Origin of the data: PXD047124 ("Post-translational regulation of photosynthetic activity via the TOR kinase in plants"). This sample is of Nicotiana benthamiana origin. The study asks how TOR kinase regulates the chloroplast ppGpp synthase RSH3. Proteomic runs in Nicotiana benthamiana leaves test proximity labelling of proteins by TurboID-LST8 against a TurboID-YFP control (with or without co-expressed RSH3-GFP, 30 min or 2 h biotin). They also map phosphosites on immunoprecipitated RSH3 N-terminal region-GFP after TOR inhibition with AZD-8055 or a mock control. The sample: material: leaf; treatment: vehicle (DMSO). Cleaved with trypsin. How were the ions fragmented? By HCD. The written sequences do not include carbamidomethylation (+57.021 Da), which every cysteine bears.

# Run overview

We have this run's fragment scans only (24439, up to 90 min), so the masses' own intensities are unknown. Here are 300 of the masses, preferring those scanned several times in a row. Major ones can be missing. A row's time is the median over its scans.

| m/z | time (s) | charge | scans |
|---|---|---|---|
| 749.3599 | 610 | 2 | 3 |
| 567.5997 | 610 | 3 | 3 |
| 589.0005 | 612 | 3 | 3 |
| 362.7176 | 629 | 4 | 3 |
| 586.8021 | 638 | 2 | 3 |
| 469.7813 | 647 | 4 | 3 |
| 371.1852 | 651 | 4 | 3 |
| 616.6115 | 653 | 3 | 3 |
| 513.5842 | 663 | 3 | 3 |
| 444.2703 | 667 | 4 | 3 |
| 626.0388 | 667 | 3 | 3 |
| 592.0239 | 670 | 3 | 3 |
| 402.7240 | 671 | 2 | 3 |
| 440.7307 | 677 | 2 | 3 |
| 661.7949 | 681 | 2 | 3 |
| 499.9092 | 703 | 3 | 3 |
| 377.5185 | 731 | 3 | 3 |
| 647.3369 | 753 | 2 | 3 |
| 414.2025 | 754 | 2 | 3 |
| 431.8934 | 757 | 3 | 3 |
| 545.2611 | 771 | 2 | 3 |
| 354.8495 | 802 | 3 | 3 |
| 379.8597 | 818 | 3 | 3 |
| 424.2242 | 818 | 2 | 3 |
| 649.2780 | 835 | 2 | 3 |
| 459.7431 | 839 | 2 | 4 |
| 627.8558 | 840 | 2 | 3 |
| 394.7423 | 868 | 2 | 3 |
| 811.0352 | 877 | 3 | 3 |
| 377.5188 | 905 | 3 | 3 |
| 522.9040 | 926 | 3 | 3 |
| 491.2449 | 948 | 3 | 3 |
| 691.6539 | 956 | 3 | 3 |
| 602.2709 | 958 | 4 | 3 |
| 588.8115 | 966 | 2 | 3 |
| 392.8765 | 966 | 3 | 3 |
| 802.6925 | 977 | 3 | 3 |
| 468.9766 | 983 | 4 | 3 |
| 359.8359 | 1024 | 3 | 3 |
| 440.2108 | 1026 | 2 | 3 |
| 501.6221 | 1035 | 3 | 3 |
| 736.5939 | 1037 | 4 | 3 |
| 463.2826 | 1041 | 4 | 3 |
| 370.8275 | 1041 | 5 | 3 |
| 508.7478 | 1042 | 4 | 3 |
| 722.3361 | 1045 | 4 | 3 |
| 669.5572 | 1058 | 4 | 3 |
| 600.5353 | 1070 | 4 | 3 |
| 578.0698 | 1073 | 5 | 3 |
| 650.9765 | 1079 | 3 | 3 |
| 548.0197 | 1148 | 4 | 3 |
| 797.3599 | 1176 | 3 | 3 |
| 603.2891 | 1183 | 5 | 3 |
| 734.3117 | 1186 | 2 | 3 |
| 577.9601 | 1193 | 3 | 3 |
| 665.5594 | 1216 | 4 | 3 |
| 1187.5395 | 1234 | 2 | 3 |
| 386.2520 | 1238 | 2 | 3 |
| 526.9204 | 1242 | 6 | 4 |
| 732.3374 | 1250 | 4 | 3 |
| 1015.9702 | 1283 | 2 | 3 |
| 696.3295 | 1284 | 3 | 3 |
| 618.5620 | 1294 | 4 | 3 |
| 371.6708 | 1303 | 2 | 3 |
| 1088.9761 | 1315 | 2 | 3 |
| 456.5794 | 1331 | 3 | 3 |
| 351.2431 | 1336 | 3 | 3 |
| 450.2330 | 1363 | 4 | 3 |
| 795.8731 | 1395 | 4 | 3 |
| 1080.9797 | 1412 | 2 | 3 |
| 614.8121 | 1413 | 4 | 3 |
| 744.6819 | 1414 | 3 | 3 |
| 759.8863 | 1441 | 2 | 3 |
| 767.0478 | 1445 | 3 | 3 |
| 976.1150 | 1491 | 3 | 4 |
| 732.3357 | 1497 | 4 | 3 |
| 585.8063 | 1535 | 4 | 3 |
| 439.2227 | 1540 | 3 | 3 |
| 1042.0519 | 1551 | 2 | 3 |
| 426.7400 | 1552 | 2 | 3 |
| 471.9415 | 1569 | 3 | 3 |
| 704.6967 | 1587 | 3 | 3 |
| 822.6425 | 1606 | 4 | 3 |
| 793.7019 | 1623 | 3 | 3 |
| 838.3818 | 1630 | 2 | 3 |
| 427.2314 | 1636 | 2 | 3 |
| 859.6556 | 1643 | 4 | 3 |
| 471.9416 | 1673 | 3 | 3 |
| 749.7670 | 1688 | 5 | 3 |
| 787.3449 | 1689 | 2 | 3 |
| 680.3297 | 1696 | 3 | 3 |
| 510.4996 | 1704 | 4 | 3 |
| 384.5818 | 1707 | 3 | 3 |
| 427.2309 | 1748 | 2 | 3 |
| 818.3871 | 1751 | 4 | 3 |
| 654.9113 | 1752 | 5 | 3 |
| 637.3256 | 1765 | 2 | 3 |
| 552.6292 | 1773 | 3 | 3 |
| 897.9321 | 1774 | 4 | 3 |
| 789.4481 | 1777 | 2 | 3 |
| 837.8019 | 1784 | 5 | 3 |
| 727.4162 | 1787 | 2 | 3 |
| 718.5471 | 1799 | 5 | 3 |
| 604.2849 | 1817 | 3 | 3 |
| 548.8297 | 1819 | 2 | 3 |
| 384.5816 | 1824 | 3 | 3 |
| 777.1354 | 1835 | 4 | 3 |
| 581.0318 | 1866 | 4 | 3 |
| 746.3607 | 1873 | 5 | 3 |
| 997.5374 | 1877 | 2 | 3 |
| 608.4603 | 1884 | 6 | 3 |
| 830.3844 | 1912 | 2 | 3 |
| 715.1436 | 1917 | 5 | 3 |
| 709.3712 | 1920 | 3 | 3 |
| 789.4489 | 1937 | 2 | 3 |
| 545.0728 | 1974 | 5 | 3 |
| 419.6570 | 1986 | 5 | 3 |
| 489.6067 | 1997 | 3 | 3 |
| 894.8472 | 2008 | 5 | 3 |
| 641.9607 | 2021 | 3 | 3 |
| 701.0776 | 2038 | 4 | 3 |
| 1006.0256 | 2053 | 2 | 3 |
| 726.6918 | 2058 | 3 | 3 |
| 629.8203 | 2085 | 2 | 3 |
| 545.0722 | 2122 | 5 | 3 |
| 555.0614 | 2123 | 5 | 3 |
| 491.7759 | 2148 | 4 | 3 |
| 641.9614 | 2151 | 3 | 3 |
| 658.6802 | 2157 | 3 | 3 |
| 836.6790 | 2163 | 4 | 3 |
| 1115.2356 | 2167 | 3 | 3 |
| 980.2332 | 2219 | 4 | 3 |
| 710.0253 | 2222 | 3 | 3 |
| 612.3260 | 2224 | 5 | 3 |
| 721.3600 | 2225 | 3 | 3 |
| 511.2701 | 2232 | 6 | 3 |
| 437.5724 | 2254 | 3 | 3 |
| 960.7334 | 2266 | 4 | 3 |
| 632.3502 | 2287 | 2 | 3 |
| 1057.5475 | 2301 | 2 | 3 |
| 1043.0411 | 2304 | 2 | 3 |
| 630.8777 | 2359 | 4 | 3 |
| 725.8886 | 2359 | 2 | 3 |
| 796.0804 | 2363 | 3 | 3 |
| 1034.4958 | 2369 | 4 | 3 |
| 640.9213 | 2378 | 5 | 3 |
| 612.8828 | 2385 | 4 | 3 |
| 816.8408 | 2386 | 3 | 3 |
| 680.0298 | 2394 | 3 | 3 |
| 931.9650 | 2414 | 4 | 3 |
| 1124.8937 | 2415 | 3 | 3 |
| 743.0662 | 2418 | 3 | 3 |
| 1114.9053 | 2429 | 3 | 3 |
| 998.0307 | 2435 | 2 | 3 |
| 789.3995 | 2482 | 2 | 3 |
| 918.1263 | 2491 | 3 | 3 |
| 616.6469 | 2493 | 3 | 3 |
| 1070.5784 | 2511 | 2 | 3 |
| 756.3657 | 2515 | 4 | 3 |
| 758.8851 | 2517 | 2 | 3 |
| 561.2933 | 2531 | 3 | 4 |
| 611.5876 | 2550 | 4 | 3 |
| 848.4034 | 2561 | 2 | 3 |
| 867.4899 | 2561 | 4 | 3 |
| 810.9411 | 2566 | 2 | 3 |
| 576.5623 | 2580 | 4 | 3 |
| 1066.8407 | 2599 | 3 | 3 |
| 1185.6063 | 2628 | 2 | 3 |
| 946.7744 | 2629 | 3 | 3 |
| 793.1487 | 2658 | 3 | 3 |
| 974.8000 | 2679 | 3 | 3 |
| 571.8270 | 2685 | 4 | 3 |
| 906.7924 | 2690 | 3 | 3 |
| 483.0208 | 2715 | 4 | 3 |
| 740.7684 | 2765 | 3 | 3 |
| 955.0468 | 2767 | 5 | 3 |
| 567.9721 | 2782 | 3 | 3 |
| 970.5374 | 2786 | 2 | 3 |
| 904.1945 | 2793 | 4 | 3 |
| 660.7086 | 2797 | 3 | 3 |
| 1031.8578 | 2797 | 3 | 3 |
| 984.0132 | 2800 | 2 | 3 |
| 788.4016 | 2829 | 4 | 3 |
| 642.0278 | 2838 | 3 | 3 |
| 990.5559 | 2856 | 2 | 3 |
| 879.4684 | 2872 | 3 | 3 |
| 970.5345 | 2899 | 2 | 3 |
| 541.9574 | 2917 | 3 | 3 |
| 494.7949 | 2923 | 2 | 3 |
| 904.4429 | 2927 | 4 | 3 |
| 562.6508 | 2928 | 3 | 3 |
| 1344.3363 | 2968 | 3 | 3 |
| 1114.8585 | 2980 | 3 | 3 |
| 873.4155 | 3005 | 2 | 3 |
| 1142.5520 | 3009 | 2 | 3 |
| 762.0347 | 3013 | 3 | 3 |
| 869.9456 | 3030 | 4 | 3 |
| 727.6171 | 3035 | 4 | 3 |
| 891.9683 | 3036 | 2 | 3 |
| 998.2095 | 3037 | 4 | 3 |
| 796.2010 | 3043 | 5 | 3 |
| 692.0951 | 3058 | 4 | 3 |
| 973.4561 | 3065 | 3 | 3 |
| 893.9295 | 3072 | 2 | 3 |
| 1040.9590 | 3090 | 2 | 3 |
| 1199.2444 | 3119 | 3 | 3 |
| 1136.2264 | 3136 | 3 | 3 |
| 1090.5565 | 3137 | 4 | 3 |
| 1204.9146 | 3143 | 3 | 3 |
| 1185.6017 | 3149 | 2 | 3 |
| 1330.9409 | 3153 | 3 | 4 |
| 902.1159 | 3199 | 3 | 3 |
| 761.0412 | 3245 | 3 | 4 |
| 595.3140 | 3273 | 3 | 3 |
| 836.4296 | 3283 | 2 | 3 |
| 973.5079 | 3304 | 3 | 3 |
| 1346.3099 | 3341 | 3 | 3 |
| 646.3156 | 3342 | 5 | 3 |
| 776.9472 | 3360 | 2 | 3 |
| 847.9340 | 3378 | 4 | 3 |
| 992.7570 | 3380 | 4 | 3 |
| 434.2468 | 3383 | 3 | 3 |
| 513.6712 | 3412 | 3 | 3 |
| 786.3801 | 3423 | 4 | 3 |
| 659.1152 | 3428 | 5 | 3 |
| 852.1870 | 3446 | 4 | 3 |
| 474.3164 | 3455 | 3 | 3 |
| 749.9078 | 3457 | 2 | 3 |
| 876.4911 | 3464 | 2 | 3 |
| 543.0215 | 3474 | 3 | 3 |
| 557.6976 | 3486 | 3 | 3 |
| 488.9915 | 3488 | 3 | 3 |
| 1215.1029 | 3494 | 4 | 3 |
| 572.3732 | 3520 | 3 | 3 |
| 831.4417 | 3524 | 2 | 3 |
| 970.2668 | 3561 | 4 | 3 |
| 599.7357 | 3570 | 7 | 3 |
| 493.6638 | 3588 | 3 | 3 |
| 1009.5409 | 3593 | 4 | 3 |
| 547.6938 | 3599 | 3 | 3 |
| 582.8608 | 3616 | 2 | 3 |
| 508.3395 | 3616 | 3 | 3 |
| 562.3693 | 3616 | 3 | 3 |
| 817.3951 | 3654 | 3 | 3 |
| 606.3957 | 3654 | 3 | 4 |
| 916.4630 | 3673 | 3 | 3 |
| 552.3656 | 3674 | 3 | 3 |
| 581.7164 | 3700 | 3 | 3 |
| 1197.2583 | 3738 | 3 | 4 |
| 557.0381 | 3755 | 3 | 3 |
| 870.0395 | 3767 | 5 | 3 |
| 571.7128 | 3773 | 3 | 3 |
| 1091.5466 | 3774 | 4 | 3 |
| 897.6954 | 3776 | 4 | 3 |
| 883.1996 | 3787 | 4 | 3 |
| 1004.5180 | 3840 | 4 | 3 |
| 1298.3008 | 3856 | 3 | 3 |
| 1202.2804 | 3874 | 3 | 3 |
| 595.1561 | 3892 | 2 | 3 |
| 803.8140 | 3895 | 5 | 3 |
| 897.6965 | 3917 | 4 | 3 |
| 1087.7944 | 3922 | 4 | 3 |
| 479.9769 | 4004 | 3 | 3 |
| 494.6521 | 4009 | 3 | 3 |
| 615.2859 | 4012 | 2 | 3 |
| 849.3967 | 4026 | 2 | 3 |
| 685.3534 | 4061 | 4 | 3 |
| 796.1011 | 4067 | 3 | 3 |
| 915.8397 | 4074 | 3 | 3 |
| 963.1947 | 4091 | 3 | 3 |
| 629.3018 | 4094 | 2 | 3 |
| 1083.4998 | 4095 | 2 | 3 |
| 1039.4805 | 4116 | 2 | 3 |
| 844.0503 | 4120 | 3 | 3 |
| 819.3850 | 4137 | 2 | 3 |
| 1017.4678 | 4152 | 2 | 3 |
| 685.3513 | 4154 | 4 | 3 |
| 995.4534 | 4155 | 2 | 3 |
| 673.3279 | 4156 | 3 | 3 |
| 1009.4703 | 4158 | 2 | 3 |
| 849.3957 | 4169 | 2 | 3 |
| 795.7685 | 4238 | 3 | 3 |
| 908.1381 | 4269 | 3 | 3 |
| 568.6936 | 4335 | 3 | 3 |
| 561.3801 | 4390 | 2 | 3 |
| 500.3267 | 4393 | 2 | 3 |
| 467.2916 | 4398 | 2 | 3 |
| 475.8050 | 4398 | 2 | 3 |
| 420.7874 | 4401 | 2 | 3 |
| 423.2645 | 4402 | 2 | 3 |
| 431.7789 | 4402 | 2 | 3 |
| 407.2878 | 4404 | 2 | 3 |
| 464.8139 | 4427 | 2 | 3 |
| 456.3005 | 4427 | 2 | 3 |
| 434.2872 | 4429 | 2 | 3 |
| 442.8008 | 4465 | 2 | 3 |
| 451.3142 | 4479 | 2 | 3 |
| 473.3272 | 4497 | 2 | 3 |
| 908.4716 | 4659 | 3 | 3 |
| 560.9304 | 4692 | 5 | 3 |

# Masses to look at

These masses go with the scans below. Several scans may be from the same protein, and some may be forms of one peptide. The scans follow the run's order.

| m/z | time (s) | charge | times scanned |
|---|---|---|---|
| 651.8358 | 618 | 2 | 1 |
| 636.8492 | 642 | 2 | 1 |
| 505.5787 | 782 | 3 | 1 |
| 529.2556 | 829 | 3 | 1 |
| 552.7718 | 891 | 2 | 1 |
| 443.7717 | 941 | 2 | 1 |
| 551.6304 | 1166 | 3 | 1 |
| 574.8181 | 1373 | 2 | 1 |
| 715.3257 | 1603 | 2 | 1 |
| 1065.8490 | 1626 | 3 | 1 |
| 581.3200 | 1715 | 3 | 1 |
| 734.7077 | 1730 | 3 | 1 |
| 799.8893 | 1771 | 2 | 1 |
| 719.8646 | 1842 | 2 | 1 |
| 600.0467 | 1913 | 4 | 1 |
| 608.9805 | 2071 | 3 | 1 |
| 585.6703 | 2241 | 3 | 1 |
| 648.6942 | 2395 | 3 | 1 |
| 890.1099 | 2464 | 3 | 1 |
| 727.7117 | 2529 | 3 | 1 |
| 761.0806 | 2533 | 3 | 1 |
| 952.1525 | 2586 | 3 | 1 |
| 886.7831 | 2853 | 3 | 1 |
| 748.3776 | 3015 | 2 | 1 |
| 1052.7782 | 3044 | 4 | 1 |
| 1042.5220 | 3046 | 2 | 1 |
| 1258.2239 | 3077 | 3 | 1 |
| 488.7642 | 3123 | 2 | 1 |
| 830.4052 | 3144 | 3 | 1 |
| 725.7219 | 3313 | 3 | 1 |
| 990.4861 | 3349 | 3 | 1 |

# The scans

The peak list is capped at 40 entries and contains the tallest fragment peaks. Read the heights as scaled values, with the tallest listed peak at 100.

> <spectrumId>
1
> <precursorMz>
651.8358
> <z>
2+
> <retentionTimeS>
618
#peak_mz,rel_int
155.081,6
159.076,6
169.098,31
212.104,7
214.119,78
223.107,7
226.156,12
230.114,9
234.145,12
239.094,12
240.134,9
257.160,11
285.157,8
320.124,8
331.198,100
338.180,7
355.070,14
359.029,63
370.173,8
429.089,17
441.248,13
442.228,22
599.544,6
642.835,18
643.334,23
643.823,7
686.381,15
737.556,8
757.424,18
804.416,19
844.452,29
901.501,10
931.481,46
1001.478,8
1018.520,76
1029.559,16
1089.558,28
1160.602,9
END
Matched peaks:
234.145 y2
331.198 y3
686.381 y6
757.424 y7
844.452 y8
931.481 y9
1018.520 y10
1089.558 y11
1160.602 y12
214.119 b3
285.157 b4
441.248 y4-H2O
442.228 y4-NH3
1001.478 y10-NH3
257.160 a4
642.835 prec-H2O^2
643.334 prec-NH3^2
159.076 int(AS)
212.104 int(AAS-H2O)
230.114 int(AAS)
Suggested sequence: AAAASSSANIQPSK
Certainty: near certain, 99%
Source protein: Deacetylvindoline O-acetyltransferase-like (LOC104210651, A0A1U7UUL9, Nicotiana sylvestris)

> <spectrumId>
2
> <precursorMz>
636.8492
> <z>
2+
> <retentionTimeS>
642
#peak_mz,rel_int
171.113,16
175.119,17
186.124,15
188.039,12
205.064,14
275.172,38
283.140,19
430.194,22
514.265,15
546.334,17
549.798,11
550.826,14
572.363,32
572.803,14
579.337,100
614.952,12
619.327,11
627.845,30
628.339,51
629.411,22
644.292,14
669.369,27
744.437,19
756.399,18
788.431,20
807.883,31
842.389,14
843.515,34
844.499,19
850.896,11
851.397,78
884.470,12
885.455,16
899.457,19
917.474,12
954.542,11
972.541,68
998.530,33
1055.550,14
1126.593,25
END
Matched peaks:
275.172 y3
629.411 y6
744.437 y7
843.515 y8
972.541 y9
550.826 y10^2
579.337 y11^2
430.194 b4
644.292 b6
899.457 b8
998.530 b9
1055.550 b10
1126.593 b11
954.542 y9-H2O
283.140 b3-H2O
627.845 prec-H2O^2
628.339 prec-NH3^2
186.124 int(GK)
Suggested sequence: DGKEVDRVVGAK
Certainty: near certain, 99%
Source protein: Thioredoxin H-type 1 (LOC104213281, A0A1U7VFE4, Nicotiana sylvestris)

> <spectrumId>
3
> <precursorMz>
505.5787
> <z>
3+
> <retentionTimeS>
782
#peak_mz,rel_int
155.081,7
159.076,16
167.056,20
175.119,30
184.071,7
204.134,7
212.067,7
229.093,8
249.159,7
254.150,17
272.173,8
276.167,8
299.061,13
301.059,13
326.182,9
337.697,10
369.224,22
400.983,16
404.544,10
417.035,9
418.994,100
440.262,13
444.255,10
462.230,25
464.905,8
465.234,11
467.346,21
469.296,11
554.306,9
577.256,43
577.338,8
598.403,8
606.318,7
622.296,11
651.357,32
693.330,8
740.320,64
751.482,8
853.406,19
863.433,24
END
Matched peaks:
175.119 y1
272.173 y2
369.224 y3
440.262 y4
554.306 y5
651.357 y6
326.182 y6^2
863.433 y8
229.093 b2
212.067 b2-NH3
Suggested sequence: NNYMKPDPNAPPR picked at isotope +1
Certainty: near certain, 99%
Source protein: HMG-Y-related protein A (LOC104223683, A0A1U7W8C1, Nicotiana sylvestris)

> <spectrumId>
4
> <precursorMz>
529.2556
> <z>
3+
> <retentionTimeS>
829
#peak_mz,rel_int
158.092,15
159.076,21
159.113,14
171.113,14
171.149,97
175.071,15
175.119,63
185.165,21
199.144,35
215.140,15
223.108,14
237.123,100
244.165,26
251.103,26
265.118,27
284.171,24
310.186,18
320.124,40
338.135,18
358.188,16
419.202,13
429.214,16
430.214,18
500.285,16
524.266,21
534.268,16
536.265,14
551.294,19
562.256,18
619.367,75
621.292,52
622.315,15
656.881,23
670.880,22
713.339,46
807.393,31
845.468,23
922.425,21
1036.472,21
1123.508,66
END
Matched peaks:
284.171 y2
534.268 y4
621.292 y5
807.393 y7
922.425 y8
1036.472 y9
1123.508 y10
562.256 y10^2
199.144 b2
430.214 y3-NH3
171.149 a2
320.124 int(SSY-H2O)
338.135 int(SSY)
Suggested sequence: VVTYSNDSVSSYHK
Certainty: near certain, 99%
Source protein: Putative small heat shock protein (sHsp, W6E926, Nicotiana benthamiana)

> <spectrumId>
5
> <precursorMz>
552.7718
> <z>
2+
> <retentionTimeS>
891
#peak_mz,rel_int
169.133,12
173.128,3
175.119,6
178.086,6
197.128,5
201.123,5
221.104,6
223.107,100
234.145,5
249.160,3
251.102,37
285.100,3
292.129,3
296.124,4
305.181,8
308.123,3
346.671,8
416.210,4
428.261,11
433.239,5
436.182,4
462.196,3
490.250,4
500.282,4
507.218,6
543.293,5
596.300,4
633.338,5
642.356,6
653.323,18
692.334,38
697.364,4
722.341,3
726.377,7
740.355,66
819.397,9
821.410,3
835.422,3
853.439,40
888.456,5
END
Matched peaks:
234.145 y2
305.181 y3
433.239 y4
596.300 y5
653.323 y6
740.355 y7
853.439 y8
251.102 b2
416.210 y4-NH3
722.341 y7-H2O
835.422 y8-H2O
223.107 a2
173.128 int(IS-CO)
201.123 int(IS)
292.129 int(YQ)
308.123 int(SGY)
436.182 int(SGYQ)
Suggested sequence: SYISGYQASK picked at isotope +1
Certainty: very likely, 90%
Source protein: Elongation factor 1-delta 1-like isoform X1 (LOC104238113, A0A1U7XW19, Nicotiana sylvestris)

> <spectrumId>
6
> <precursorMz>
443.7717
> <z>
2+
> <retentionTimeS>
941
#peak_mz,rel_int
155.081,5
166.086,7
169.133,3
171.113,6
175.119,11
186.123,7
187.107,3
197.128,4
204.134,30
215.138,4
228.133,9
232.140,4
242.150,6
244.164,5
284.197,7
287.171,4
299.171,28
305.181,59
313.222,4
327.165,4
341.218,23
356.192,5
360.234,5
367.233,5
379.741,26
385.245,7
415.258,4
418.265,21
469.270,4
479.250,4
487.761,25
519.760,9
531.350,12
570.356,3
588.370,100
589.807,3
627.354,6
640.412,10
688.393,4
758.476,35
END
Matched peaks:
305.181 y3
418.265 y4
758.476 y7
379.741 y7^2
242.150 b2
341.218 b3
287.171 y3-H2O
313.222 a3
Suggested sequence: QIVQLASK
Certainty: very likely, 90%
Source protein: Protein PHOSPHATE-INDUCED 1 (PHI-1, O82161, Nicotiana tabacum)

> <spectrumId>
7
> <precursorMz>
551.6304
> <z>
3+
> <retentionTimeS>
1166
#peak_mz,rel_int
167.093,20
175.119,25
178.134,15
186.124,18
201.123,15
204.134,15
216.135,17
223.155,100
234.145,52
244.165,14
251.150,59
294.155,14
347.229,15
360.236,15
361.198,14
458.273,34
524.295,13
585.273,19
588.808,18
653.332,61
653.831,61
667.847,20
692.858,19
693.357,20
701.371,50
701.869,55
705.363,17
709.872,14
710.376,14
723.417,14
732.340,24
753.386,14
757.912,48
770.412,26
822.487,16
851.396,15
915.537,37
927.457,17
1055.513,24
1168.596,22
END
Matched peaks:
234.145 y2
347.229 y3
701.371 y12^2
757.912 y13^2
251.150 b2
588.808 b10^2
653.332 b11^2
709.872 b12^2
753.386 b13^2
216.135 y2-H2O
294.155 y5-H2O^2
692.858 y12-NH3^2
361.198 b3-H2O
223.155 a2
201.123 int(LS)
653.831 b11^2 M+1
693.357 y12-NH3^2 M+1
701.869 y12^2 M+1
710.376 b12^2 M+1
Suggested sequence: HIQLAVRNDEELSK picked at isotope +1
Certainty: very likely, 90%
Source protein: Histone H2A (LOC104249036, A0A1U7YHX2, Nicotiana sylvestris)

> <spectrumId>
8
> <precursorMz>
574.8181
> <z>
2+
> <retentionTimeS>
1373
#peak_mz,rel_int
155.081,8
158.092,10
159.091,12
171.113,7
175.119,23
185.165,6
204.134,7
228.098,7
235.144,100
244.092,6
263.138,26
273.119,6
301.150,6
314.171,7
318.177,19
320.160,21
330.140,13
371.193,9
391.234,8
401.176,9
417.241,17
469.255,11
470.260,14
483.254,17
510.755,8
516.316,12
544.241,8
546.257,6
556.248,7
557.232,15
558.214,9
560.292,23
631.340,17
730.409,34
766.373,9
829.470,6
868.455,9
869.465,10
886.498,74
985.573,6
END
Matched peaks:
204.134 y2
318.177 y3
417.241 y4
516.316 y5
631.340 y6
730.409 y7
829.470 y8
886.498 y9
985.573 y10
263.138 b2
320.160 b3
301.150 y3-NH3
869.465 y9-NH3
235.144 a2
314.171 int(VVD)
371.193 int(GVVD)
Suggested sequence: YVGVVDVVNGK
Certainty: near certain, 99%
Source protein: Bifunctional aspartokinase/homoserine dehydrogenase, chloroplastic-like (LOC104226285, A0A1U7WD14, Nicotiana sylvestris)

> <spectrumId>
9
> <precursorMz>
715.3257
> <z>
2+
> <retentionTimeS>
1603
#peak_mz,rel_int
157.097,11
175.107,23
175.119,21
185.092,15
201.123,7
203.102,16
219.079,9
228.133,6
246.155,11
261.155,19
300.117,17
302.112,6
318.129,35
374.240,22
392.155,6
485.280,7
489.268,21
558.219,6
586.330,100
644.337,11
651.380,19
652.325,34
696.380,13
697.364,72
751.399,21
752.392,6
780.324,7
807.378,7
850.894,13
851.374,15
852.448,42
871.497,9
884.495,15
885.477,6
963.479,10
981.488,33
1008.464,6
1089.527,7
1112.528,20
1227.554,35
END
Matched peaks:
261.155 y3
374.240 y4
489.268 y5
652.325 y6
751.399 y7
852.448 y8
981.488 y9
1112.528 y10
1227.554 y11
203.102 b2
318.129 b3
963.479 y9-H2O
185.092 b2-H2O
300.117 b3-H2O
175.107 a2
201.123 int(TV)
228.133 int(LGG)
Suggested sequence: TTDMETVYDLGGK
Certainty: very likely, 90%
Source protein: RuvB-like helicase (LOC104234105, A0A1U7XG37, Nicotiana sylvestris)

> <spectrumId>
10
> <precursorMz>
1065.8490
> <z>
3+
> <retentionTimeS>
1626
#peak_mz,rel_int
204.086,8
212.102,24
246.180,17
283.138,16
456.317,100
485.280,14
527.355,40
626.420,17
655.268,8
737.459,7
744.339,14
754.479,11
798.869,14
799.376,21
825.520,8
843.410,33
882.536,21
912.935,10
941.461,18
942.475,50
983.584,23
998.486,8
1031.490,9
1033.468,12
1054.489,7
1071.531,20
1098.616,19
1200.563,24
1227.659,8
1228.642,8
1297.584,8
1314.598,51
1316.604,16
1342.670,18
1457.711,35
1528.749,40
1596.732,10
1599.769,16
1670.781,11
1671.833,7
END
Matched peaks:
246.180 y2
456.317 y4
527.355 y5
626.420 y6
754.479 y7
825.520 y8
882.536 y9
983.584 y10
1098.616 y11
1227.659 y12
1342.670 y13
1457.711 y14
1528.749 y15
1599.769 y16
941.461 y19^2
998.486 y20^2
744.339 b6
843.410 b7
942.475 b8
1071.531 b9
1200.563 b10
1314.598 b11
1596.732 b14
798.869 b14^2
737.459 y7-NH3
1054.489 b9-NH3
1297.584 b11-NH3
212.102 int(NP)
283.138 int(PNA)
799.376 b14^2 M+1
Suggested sequence: KEVEEEVVEENPNAAADDEDTGAQVAPIVK
Certainty: near certain, 99%
Source protein: Ran binding protein RanBP1-1b (NbRanBP1-1b, A0A387K491, Nicotiana benthamiana)

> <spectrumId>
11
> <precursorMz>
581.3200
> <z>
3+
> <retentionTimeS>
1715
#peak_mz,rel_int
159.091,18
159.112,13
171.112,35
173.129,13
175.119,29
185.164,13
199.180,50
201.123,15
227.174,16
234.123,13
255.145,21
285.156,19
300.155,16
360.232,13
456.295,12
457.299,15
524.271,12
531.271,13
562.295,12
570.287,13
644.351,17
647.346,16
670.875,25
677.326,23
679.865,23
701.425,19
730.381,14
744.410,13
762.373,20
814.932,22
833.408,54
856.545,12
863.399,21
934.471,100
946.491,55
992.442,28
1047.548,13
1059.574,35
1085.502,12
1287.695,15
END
Matched peaks:
647.346 y5
762.373 y6
833.408 y7
946.491 y8
1059.574 y9
1287.695 y11
644.351 y11^2
679.865 y12^2
814.932 y15^2
171.112 b2
285.156 b3
570.287 b6
300.155 int(ADI)
Suggested sequence: IGNVADIIIADQSERK
Certainty: near certain, 99%
Source protein: Bifunctional aspartokinase/homoserine dehydrogenase, chloroplastic-like (LOC104226285, A0A1U7WD14, Nicotiana sylvestris)

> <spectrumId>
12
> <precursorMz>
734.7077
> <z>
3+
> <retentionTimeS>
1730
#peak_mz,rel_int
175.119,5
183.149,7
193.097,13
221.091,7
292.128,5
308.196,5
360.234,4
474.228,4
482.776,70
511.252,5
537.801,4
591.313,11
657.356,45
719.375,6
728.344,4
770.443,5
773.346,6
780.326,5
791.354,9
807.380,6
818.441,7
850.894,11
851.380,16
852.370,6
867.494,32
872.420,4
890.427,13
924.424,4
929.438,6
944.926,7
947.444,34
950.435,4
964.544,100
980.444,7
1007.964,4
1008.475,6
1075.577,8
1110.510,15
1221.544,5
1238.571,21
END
Matched peaks:
657.356 y6
770.443 y7
867.494 y8
964.544 y9
482.776 y9^2
791.354 b7
890.427 b8
947.444 b9
474.228 b9^2
1110.510 b10
1238.571 b11
1075.577 y10-NH3
537.801 y10-H2O^2
773.346 b7-H2O
872.420 b8-H2O
929.438 b9-H2O
1221.544 b11-NH3
193.097 int(GY-CO)
221.091 int(GY)
292.128 int(YQ)
308.196 int(PPL)
511.252 int(PADQV)
591.313 int(PPLPAD)
Suggested sequence: KELDMSSVGYQPPLPADQVK
Certainty: toss-up, 40%

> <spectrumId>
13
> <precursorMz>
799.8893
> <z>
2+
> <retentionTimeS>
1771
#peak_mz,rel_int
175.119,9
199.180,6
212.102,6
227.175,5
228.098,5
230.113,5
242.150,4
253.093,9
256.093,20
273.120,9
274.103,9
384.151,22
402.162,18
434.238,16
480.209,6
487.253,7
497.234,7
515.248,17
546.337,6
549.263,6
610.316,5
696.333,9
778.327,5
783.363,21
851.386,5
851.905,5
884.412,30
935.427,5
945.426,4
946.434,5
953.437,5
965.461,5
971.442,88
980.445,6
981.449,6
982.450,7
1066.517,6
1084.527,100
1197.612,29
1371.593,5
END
Matched peaks:
175.119 y1
434.238 y4
549.263 y5
696.333 y6
783.363 y7
884.412 y8
971.442 y9
1084.527 y10
1197.612 y11
274.103 b3
402.162 b4
515.248 b5
953.437 y9-H2O
1066.517 y10-H2O
256.093 b3-H2O
384.151 b4-H2O
497.234 b5-H2O
610.316 b6-H2O
487.253 a5
199.180 int(IL-CO)
212.102 int(TQ-H2O)
227.175 int(IL)
230.113 int(TQ)
242.150 int(QI)
Suggested sequence: DGTQILSTSFDSTAR
Certainty: near certain, 99%
Source protein: Suppressor of mec-8 and unc-52 protein homolog 1-like (LOC104220904, A0A1U7VQJ0, Nicotiana sylvestris)

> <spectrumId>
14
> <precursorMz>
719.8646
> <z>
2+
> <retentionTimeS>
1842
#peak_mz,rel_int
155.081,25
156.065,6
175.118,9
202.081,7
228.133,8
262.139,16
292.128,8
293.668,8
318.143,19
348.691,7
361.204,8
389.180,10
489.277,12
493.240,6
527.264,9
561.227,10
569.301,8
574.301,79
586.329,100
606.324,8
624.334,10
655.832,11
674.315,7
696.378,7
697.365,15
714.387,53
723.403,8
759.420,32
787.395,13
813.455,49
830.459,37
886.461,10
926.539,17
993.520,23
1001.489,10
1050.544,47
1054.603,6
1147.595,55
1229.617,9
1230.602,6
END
Matched peaks:
262.139 y2
361.204 y3
759.420 y7
830.459 y8
993.520 y9
1050.544 y10
1147.595 y11
574.301 y11^2
655.832 y12^2
292.128 b3
389.180 b4
155.081 int(PG)
318.143 int(YPG)
561.227 int(PGYAGD)
Suggested sequence: GAYPGYAGDLLVDK
Certainty: near certain, 99%
Source protein: Protein PHOSPHATE-INDUCED 1 (PHI-1, O82161, Nicotiana tabacum)

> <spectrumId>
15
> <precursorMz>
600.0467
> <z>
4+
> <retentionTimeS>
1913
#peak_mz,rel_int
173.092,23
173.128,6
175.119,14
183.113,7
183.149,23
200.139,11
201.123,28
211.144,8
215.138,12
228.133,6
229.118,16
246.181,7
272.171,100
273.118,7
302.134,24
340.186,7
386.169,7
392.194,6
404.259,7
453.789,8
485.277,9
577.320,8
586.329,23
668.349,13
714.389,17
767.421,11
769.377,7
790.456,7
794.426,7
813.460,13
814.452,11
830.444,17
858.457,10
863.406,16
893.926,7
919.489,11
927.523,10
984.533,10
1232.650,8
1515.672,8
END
Matched peaks:
175.119 y1
272.171 y2
893.926 y14^2
173.092 b2
302.134 b3
340.186 int(PIE)
Suggested sequence: TAEVPIEWEEHYVGKEIDPR
Certainty: very likely, 85%
Source protein: 3-isopropylmalate dehydrogenase, chloroplastic (LOC104234078, A0A1U7XHC8, Nicotiana sylvestris)

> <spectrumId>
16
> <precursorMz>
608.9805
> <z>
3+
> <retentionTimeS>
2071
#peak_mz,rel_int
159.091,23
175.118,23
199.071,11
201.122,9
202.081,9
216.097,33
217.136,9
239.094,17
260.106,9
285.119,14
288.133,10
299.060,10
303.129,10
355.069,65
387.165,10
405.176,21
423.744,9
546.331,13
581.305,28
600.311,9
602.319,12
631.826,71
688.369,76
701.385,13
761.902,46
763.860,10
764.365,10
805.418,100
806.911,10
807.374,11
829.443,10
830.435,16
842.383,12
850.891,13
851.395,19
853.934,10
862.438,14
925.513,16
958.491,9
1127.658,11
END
Matched peaks:
175.118 y1
423.744 y7^2
581.305 y9^2
631.826 y10^2
688.369 y11^2
761.902 y12^2
805.418 y13^2
862.438 y14^2
216.097 b2
303.129 b3
829.443 y7-NH3
958.491 y8-NH3
853.934 y14-NH3^2
199.071 b2-NH3
285.119 b3-H2O
201.122 int(SL)
202.081 int(NS)
288.133 int(TW)
159.091 imm. W
Suggested sequence: TNSFLTWESLESVRR
Certainty: near certain, 99%
Source protein: 3-isopropylmalate dehydrogenase, chloroplastic (LOC104234078, A0A1U7XHC8, Nicotiana sylvestris)

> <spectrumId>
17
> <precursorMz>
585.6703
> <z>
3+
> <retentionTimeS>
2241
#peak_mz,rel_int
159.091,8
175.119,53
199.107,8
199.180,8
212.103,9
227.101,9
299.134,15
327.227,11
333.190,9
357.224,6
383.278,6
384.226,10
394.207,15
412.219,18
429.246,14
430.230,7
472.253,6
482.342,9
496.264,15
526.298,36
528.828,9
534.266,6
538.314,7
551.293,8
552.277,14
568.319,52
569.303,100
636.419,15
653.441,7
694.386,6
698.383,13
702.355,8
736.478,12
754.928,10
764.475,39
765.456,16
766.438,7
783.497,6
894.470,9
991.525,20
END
Matched peaks:
333.190 y2
694.386 y5
894.470 y7
991.525 y8
496.264 y8^2
383.278 b3
482.342 b4
636.419 b6
764.475 b7
429.246 y3-NH3
551.293 y9-H2O^2
199.180 a2
736.478 a7
159.091 imm. W
Suggested sequence: LLRVPGQPEAFTLWK
Certainty: near certain, 99%
Source protein: a variant or close relative of Histone-lysine N-methyltransferase, H3 lysine-9 specific SUVH1 (SUVH1, Q93YF5, Nicotiana tabacum)

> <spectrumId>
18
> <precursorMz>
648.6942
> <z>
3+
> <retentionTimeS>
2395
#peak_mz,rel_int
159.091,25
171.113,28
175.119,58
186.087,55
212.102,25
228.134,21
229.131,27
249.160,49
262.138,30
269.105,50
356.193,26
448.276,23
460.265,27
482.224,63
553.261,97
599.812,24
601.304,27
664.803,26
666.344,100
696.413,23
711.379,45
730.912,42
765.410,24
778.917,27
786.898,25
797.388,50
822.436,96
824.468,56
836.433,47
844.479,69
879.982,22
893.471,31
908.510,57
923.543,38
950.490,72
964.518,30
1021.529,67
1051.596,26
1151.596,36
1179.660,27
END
Matched peaks:
262.138 y2
482.224 y4
553.261 y5
666.344 y6
765.410 y7
822.436 y8
893.471 y9
950.490 y10
1021.529 y11
730.912 y15^2
844.479 y17^2
879.982 y18^2
908.510 y19^2
186.087 b3
824.468 b9
923.543 b10
1051.596 b12
1179.660 b14
696.413 b16^2
171.113 int(AV)
228.134 int(NI)
356.193 int(GANI)
Suggested sequence: GAGANILRAVAGAGVLAGYDK
Certainty: near certain, 99%
Source protein: ADP/ATP translocase (LOC104213124, A0A1U7VG88, Nicotiana sylvestris)

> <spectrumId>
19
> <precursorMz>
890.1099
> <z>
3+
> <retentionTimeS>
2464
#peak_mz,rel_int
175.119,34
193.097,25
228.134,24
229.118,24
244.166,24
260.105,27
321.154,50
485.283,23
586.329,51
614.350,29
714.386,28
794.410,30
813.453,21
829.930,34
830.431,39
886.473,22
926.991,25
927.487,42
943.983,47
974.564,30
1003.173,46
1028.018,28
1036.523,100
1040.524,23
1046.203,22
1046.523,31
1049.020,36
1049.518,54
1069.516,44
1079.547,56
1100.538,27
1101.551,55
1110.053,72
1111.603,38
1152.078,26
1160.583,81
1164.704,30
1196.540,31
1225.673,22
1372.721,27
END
Matched peaks:
175.119 y1
974.564 y9
1111.603 y10
1225.673 y11
1372.721 y12
794.410 y14^2
829.930 y15^2
886.473 y16^2
943.983 y17^2
1036.523 y19^2
1110.053 y20^2
1160.583 y21^2
1028.018 y19-NH3^2
1101.551 y20-NH3^2
1152.078 y21-NH3^2
229.118 int(DI)
830.431 y15^2 M+1
Suggested sequence: GAGYTFGQDIASQFNHTNGLTLISR
Certainty: near certain, 99%
Source protein: Serine/threonine-protein phosphatase (LOC104245928, A0A1U7Y741, Nicotiana sylvestris)

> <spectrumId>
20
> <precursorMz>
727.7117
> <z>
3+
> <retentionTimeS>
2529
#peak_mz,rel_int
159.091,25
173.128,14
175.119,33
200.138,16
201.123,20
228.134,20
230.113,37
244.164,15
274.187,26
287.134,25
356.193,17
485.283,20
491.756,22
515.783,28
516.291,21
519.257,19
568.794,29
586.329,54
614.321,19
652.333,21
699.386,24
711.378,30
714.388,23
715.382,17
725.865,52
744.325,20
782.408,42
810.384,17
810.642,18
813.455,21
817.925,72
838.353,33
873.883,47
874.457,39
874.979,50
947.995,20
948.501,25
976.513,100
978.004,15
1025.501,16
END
Matched peaks:
175.119 y1
274.187 y2
515.783 y9^2
652.333 y12^2
725.865 y13^2
782.408 y14^2
817.925 y15^2
947.995 y17^2
976.513 y18^2
230.113 b2
287.134 b3
948.501 y17^2 M+1
Suggested sequence: TQGFLALFTGDTGEIRAEVR
Certainty: near certain, 99%
Source protein: RuvB-like helicase (LOC104234105, A0A1U7XG37, Nicotiana sylvestris)

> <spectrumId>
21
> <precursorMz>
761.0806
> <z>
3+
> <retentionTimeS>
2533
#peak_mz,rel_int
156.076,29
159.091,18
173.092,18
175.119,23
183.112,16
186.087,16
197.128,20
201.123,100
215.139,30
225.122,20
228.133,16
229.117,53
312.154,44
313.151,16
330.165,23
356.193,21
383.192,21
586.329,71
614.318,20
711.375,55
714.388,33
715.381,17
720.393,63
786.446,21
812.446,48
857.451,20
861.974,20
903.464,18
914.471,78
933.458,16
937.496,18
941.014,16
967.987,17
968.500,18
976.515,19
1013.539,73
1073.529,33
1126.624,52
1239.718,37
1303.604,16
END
Matched peaks:
720.393 y6
857.451 y7
1013.539 y9
1126.624 y10
1239.718 y11
812.446 y16^2
861.974 y17^2
941.014 y19^2
229.117 b2
330.165 b3
312.154 b3-H2O
383.192 b4-H2O
201.123 a2
173.092 int(TA)
186.087 int(GGA)
197.128 int(LT-H2O)
215.139 int(LT)
Suggested sequence: DLTAGTVGGAAQLIVGHPFDTIK
Certainty: near certain, 99%
Source protein: Mitochondrial carnitine/acylcarnitine carrier-like protein (LOC104211417, A0A1U7VAA3, Nicotiana sylvestris)

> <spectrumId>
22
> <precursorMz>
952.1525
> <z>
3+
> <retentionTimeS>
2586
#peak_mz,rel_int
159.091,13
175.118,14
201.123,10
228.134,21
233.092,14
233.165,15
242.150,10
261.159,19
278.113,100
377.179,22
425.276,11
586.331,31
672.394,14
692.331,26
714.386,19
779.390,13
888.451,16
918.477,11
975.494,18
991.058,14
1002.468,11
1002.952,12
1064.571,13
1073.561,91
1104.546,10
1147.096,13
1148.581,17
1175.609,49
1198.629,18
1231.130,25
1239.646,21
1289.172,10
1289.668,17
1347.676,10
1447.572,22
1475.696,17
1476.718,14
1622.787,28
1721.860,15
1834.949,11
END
Matched peaks:
175.118 y1
692.331 y6
888.451 y8
975.494 y9
1104.546 y10
1347.676 y12
1475.696 y14
1622.787 y15
1721.860 y16
1834.949 y17
1073.561 y20^2
1147.096 y21^2
1175.609 y22^2
1239.646 y23^2
1289.172 y24^2
278.113 b2
377.179 b3
1064.571 y20-H2O^2
1231.130 y23-NH3^2
228.134 int(VQ)
425.276 int(PTIL)
1289.668 y24^2 M+1
Suggested sequence: YNVQGFPTILVFGADKESPVPYEGAR
Certainty: near certain, 99%
Source protein: protein disulfide-isomerase (LOC104249871, A0A1U7YZY3, Nicotiana sylvestris)

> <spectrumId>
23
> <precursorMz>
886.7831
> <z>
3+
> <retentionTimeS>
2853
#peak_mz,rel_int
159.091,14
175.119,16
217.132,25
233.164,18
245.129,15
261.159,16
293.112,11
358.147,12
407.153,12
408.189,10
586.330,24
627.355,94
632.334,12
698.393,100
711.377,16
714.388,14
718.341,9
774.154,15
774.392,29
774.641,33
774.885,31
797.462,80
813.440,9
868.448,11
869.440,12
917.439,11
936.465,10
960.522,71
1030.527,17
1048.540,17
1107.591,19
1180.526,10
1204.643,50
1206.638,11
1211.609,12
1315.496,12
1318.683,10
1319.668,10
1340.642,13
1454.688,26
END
Matched peaks:
175.119 y1
627.355 y5
698.393 y6
797.462 y7
960.522 y8
1107.591 y9
1204.643 y10
1318.683 y11
261.159 b2
1048.540 b11
1211.609 b12
1340.642 b13
1454.688 b14
917.439 b10-H2O
1030.527 b11-H2O
233.164 a2
217.132 int(PF-CO)
245.129 int(PF)
293.112 int(YE)
407.153 int(YEN)
408.189 int(PFY)
718.341 int(PTLYEN)
Suggested sequence: IFAGSFGGPTLYENPFYVAPNQIR
Certainty: very likely, 90%
Source protein: Ribosome biogenesis protein BRX1 homolog (LOC104215554, A0A1U7VFL2, Nicotiana sylvestris)

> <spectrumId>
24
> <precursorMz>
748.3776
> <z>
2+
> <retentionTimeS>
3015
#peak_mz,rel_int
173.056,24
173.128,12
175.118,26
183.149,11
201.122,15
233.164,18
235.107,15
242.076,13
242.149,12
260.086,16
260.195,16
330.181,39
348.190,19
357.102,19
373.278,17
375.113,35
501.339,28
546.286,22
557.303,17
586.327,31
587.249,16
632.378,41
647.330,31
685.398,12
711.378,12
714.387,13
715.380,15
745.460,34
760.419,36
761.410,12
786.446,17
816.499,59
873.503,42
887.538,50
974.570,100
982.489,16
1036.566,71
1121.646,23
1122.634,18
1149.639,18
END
Matched peaks:
260.195 y2
373.278 y3
501.339 y5
632.378 y6
745.460 y7
816.499 y8
887.538 y9
974.570 y10
1121.646 y11
173.056 b2
260.086 b3
375.113 b4
242.076 b3-H2O
357.102 b4-H2O
235.107 int(FS)
242.149 int(GAL)
Suggested sequence: DGSDFSAAIMGALLK
Certainty: near certain, 99%
Source protein: Bifunctional aspartokinase/homoserine dehydrogenase, chloroplastic-like (LOC104226285, A0A1U7WD14, Nicotiana sylvestris)
Further peaks fit a co-eluting peptide: LSFLYLITGNLDK/2 at m/z 748.92, with b2 201.122, b3 348.190, y5 546.286, y6 647.330, y7 760.419, y8 873.503, y9 1036.566

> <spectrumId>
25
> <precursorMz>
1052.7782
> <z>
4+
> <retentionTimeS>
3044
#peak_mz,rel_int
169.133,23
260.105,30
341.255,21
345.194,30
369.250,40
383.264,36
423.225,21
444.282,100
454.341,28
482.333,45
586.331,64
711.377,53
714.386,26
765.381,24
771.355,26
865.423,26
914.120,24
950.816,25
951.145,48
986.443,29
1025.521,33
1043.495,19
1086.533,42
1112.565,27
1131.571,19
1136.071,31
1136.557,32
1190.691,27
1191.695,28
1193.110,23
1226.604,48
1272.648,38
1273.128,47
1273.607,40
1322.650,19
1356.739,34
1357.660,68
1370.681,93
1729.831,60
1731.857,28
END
Matched peaks:
444.282 y4
1356.739 y12
1086.533 y19^2
1136.071 y20^2
1370.681 y24^2
914.120 y24^3
369.250 b4
482.333 b5
341.255 a4
454.341 a5
383.264 int(GVIL)
Suggested sequence: VGVILPDLTSGAESQ[Deamidated]PVCLVNDVDDEKGPAYFTYIPSLK
Certainty: long shot, 25%
Could also be: VGVILPDLTSGAESQPVCLVN[Deamidated]DVDDEKGPAYFTYIPSLK (long shot, 10%); VGVILPDLTSGAESQPVCLVNDVDDEKGPAYFTYIPSLK picked at isotope +1 (long shot, 5%)
Source protein: Histone-lysine N-methyltransferase, H3 lysine-9 specific SUVH1 (SUVH1, Q93YF5, Nicotiana tabacum), if the peptide is right

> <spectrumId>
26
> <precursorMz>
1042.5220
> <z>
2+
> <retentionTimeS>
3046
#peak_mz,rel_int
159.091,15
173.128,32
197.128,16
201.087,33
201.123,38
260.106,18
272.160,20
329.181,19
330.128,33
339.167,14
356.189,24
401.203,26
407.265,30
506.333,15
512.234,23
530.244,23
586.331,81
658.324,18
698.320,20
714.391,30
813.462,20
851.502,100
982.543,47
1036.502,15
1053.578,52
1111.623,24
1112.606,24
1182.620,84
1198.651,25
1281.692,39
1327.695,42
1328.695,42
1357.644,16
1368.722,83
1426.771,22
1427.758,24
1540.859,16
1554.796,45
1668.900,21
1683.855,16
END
Matched peaks:
407.265 y3
506.333 y4
851.502 y7
982.543 y8
1053.578 y9
1182.620 y10
1281.692 y11
1368.722 y12
1554.796 y13
1683.855 y14
201.123 b2
272.160 b3
401.203 b4
530.244 b5
512.234 b5-H2O
698.320 b6-H2O
173.128 a2
201.087 int(AE)
330.128 int(AEE)
159.091 imm. W
Suggested sequence: TVAEEWSVEAMPTFVFLK
Certainty: near certain, 99%
Source protein: Thioredoxin H-type 1 (LOC104213281, A0A1U7VFE4, Nicotiana sylvestris)

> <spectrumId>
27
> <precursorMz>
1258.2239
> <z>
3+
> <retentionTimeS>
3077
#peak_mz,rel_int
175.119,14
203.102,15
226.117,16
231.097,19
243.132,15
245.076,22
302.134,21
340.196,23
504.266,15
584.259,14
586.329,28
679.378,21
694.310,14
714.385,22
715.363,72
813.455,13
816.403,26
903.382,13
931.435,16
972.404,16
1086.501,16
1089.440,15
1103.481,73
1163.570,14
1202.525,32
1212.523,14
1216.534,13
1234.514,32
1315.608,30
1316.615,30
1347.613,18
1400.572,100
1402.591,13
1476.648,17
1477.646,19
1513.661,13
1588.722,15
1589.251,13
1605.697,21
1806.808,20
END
Matched peaks:
504.266 y4
715.363 y6
816.403 y7
931.435 y8
1103.481 y10
1234.514 y11
1347.613 y12
1476.648 y13
1605.697 y14
231.097 b2
302.134 b3
903.382 b8
1089.440 b10
1202.525 b11
1315.608 b12
1477.646 b26^2
243.132 y2-H2O
1216.534 y11-H2O
203.102 a2
245.076 int(ED)
340.196 int(PNK)
1316.615 b12 M+1
Suggested sequence: TEAWDGKDGEIIEEDEFSLEELMGDDTPNKDEL picked at isotope +3
Certainty: very likely, 90%
Source protein: protein disulfide-isomerase (LOC104249871, A0A1U7YZY3, Nicotiana sylvestris)

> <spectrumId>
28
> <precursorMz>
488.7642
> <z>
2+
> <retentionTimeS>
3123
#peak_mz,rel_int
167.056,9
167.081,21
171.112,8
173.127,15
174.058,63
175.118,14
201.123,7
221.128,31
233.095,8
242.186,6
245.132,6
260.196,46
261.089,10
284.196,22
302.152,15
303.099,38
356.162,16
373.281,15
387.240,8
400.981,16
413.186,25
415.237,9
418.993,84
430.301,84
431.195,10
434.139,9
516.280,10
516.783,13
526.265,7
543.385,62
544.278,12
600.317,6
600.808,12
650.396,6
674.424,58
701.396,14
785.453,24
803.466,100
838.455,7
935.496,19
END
Matched peaks:
260.196 y2
373.281 y3
430.301 y4
543.385 y5
674.424 y6
803.466 y7
174.058 b1
303.099 b2
434.139 b3
242.186 y2-H2O
785.453 y7-H2O
171.112 int(LG)
233.095 int(EM-CO)
245.132 int(ML)
261.089 int(EM)
284.196 int(LGL)
302.152 int(MLG)
415.237 int(MLGL)
431.195 int(EMLG)
Suggested sequence: [Acetyl]-MEMLGLLK
Certainty: near certain, 99%
Source protein: Probable ADP-ribosylation factor GTPase-activating protein AGD11 (LOC104249050, A0A1U7YHY5, Nicotiana sylvestris)

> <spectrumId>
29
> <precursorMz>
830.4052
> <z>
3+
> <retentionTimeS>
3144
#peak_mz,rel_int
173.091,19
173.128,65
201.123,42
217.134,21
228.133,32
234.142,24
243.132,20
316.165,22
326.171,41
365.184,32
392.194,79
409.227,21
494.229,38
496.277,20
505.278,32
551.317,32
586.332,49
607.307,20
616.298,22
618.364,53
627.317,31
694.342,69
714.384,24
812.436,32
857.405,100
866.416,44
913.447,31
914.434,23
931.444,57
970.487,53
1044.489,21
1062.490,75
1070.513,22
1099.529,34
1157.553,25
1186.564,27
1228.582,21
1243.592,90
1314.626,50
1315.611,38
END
Matched peaks:
234.142 y2
365.184 y3
494.229 y4
607.307 y5
694.342 y6
857.405 y7
970.487 y8
1099.529 y9
1186.564 y10
1243.592 y11
1314.626 y12
201.123 b2
616.298 b6
931.444 b9
1062.490 b10
913.447 b9-H2O
1044.489 b10-H2O
1157.553 b11-H2O
173.128 a2
243.132 int(EL)
316.165 int(PFA)
Suggested sequence: SLGQETPFAMLAGSELYSLEMSK
Certainty: near certain, 99%
Source protein: RuvB-like helicase (LOC104234105, A0A1U7XG37, Nicotiana sylvestris)

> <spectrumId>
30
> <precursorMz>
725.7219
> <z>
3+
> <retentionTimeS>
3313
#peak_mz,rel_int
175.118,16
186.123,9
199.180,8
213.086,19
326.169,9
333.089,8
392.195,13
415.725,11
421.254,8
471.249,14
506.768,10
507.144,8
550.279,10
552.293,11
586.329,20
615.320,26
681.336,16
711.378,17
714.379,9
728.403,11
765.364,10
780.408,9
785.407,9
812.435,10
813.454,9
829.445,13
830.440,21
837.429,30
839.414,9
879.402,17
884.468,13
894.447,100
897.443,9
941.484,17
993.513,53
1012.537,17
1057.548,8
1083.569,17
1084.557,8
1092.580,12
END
Matched peaks:
175.118 y1
421.254 y3
552.293 y4
681.336 y5
780.408 y6
837.429 y7
894.447 y8
993.513 y9
1092.580 y10
785.407 b7
884.468 b8
941.484 b9
1012.537 b10
1083.569 b11
199.180 a2
Suggested sequence: LLQEATEVGAAVVGGVEMFVR
Certainty: near certain, 99%
Source protein: Bifunctional 3-dehydroquinate dehydratase/shikimate dehydrogenase, chloroplastic-like (LOC104221927, A0A1U7VU30, Nicotiana sylvestris)

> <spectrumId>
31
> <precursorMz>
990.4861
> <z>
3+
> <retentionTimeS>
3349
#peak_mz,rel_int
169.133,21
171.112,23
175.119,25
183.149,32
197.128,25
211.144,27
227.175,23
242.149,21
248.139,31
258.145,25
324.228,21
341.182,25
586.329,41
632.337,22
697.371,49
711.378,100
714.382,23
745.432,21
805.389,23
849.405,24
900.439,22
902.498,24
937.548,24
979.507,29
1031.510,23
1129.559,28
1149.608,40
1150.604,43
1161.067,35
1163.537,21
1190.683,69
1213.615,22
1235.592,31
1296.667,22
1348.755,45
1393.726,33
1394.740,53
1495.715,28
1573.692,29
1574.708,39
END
Matched peaks:
979.507 y8
1149.608 y10
1296.667 y11
1393.726 y12
697.371 y12^2
1235.592 y21^2
1129.559 b10
1573.692 b14
1150.604 y10 M+1
1394.740 y12 M+1
1574.708 b14 M+1
Suggested sequence: DGPVQFEKEVEEADPFGLDQFLTEVK picked at isotope +3
Certainty: toss-up, 60%
Source protein: SNW/SKI-interacting protein-like (LOC104225855, A0A1U7WN00, Nicotiana sylvestris), if the peptide is right

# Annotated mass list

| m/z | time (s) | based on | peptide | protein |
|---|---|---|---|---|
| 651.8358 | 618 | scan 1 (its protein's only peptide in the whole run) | AAAASSSANIQPSK | Deacetylvindoline O-acetyltransferase-like (A0A1U7UUL9) (rests on one peptide) |
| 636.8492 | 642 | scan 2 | DGKEVDRVVGAK | Thioredoxin H-type 1 (A0A1U7VFE4) |
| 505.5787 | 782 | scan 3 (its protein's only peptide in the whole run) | NNYMKPDPNAPPR picked at isotope +1 | HMG-Y-related protein A (A0A1U7W8C1) (rests on one peptide) |
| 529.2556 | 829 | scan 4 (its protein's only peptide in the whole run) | VVTYSNDSVSSYHK | sHsp (rests on one peptide) |
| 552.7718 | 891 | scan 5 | SYISGYQASK picked at isotope +1 | Elongation factor 1-delta 1-like isoform X1 (A0A1U7XW19) |
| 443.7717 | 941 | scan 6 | QIVQLASK | PHI-1 |
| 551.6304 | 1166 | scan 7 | HIQLAVRNDEELSK picked at isotope +1 | Histone H2A (A0A1U7YHX2) |
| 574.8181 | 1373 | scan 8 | YVGVVDVVNGK | Bifunctional aspartokinase/homoserine dehydrogenase, chloroplastic-like (A0A1U7WD14) |
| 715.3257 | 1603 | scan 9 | TTDMETVYDLGGK | RuvB-like helicase (A0A1U7XG37) |
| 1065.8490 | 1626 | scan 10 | KEVEEEVVEENPNAAADDEDTGAQVAPIVK | NbRanBP1-1b |
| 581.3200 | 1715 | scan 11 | IGNVADIIIADQSERK | Bifunctional aspartokinase/homoserine dehydrogenase, chloroplastic-like (A0A1U7WD14) |
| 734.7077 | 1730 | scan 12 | KELDMSSVGYQPPLPADQVK (only a guess) | - |
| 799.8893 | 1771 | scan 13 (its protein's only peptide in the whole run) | DGTQILSTSFDSTAR | Suppressor of mec-8 and unc-52 protein homolog 1-like (A0A1U7VQJ0) (rests on one peptide) |
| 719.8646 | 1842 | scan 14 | GAYPGYAGDLLVDK | PHI-1 |
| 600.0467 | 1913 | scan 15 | TAEVPIEWEEHYVGKEIDPR | 3-isopropylmalate dehydrogenase, chloroplastic (A0A1U7XHC8) |
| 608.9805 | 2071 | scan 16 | TNSFLTWESLESVRR | 3-isopropylmalate dehydrogenase, chloroplastic (A0A1U7XHC8) |
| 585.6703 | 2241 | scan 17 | LLRVPGQPEAFTLWK | a variant or close relative of SUVH1 |
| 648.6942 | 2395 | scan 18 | GAGANILRAVAGAGVLAGYDK | ADP/ATP translocase (A0A1U7VG88) |
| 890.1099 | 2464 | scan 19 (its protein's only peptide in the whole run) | GAGYTFGQDIASQFNHTNGLTLISR | Serine/threonine-protein phosphatase (A0A1U7Y741) (rests on one peptide) |
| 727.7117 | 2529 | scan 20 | TQGFLALFTGDTGEIRAEVR | RuvB-like helicase (A0A1U7XG37) |
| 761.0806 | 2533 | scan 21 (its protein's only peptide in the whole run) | DLTAGTVGGAAQLIVGHPFDTIK | Mitochondrial carnitine/acylcarnitine carrier-like protein (A0A1U7VAA3) (rests on one peptide) |
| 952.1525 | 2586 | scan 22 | YNVQGFPTILVFGADKESPVPYEGAR | protein disulfide-isomerase (A0A1U7YZY3) |
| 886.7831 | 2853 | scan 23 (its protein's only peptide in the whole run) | IFAGSFGGPTLYENPFYVAPNQIR | Ribosome biogenesis protein BRX1 homolog (A0A1U7VFL2) (rests on one peptide) |
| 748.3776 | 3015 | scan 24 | DGSDFSAAIMGALLK | Bifunctional aspartokinase/homoserine dehydrogenase, chloroplastic-like (A0A1U7WD14) |
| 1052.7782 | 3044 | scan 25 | VGVILPDLTSGAESQ[Deamidated]PVCLVNDVDDEKGPAYFTYIPSLK (only a guess) | SUVH1, if the peptide is right |
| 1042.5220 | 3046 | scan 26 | TVAEEWSVEAMPTFVFLK | Thioredoxin H-type 1 (A0A1U7VFE4) |
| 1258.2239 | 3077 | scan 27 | TEAWDGKDGEIIEEDEFSLEELMGDDTPNKDEL picked at isotope +3 | protein disulfide-isomerase (A0A1U7YZY3) |
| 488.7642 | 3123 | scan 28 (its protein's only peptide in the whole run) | [Acetyl]-MEMLGLLK | Probable ADP-ribosylation factor GTPase-activating protein AGD11 (A0A1U7YHY5) (rests on one peptide) |
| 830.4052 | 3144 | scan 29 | SLGQETPFAMLAGSELYSLEMSK | RuvB-like helicase (A0A1U7XG37) |
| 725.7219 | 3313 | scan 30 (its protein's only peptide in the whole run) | LLQEATEVGAAVVGGVEMFVR | Bifunctional 3-dehydroquinate dehydratase/shikimate dehydrogenase, chloroplastic-like (A0A1U7VU30) (rests on one peptide) |
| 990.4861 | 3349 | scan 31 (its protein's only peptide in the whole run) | DGPVQFEKEVEEADPFGLDQFLTEVK picked at isotope +3 (uncertain) | SNW/SKI-interacting protein-like (A0A1U7WN00), if the peptide is right (rests on one peptide) |

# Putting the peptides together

- Scans 2 and 26: 2 peptides of Thioredoxin H-type 1 (LOC104213281, A0A1U7VFE4, Nicotiana sylvestris). These scans cover residues 75-104 of its 123 residues.
- Scans 6 and 14: 2 peptides of Protein PHOSPHATE-INDUCED 1 (PHI-1, O82161, Nicotiana tabacum). These scans cover residues 130-137 and 267-280 of its 313 residues.
- Scans 8, 11 and 24: 3 peptides of Bifunctional aspartokinase/homoserine dehydrogenase, chloroplastic-like (LOC104226285, A0A1U7WD14, Nicotiana sylvestris). These scans cover residues 106-121, 293-307 and 842-852 of its 919 residues.
- Scans 9, 20 and 29: 3 peptides of RuvB-like helicase (LOC104234105, A0A1U7XG37, Nicotiana sylvestris). These scans cover residues 89-111, 162-174 and 251-270 of its 467 residues.
- Scans 15 and 16: 2 peptides of 3-isopropylmalate dehydrogenase, chloroplastic (LOC104234078, A0A1U7XHC8, Nicotiana sylvestris). These scans cover residues 58-92 of its 364 residues.
- Scans 22 and 27: 2 peptides of protein disulfide-isomerase (LOC104249871, A0A1U7YZY3, Nicotiana sylvestris). These scans cover residues 224-249 and 400-432 of its 432 residues.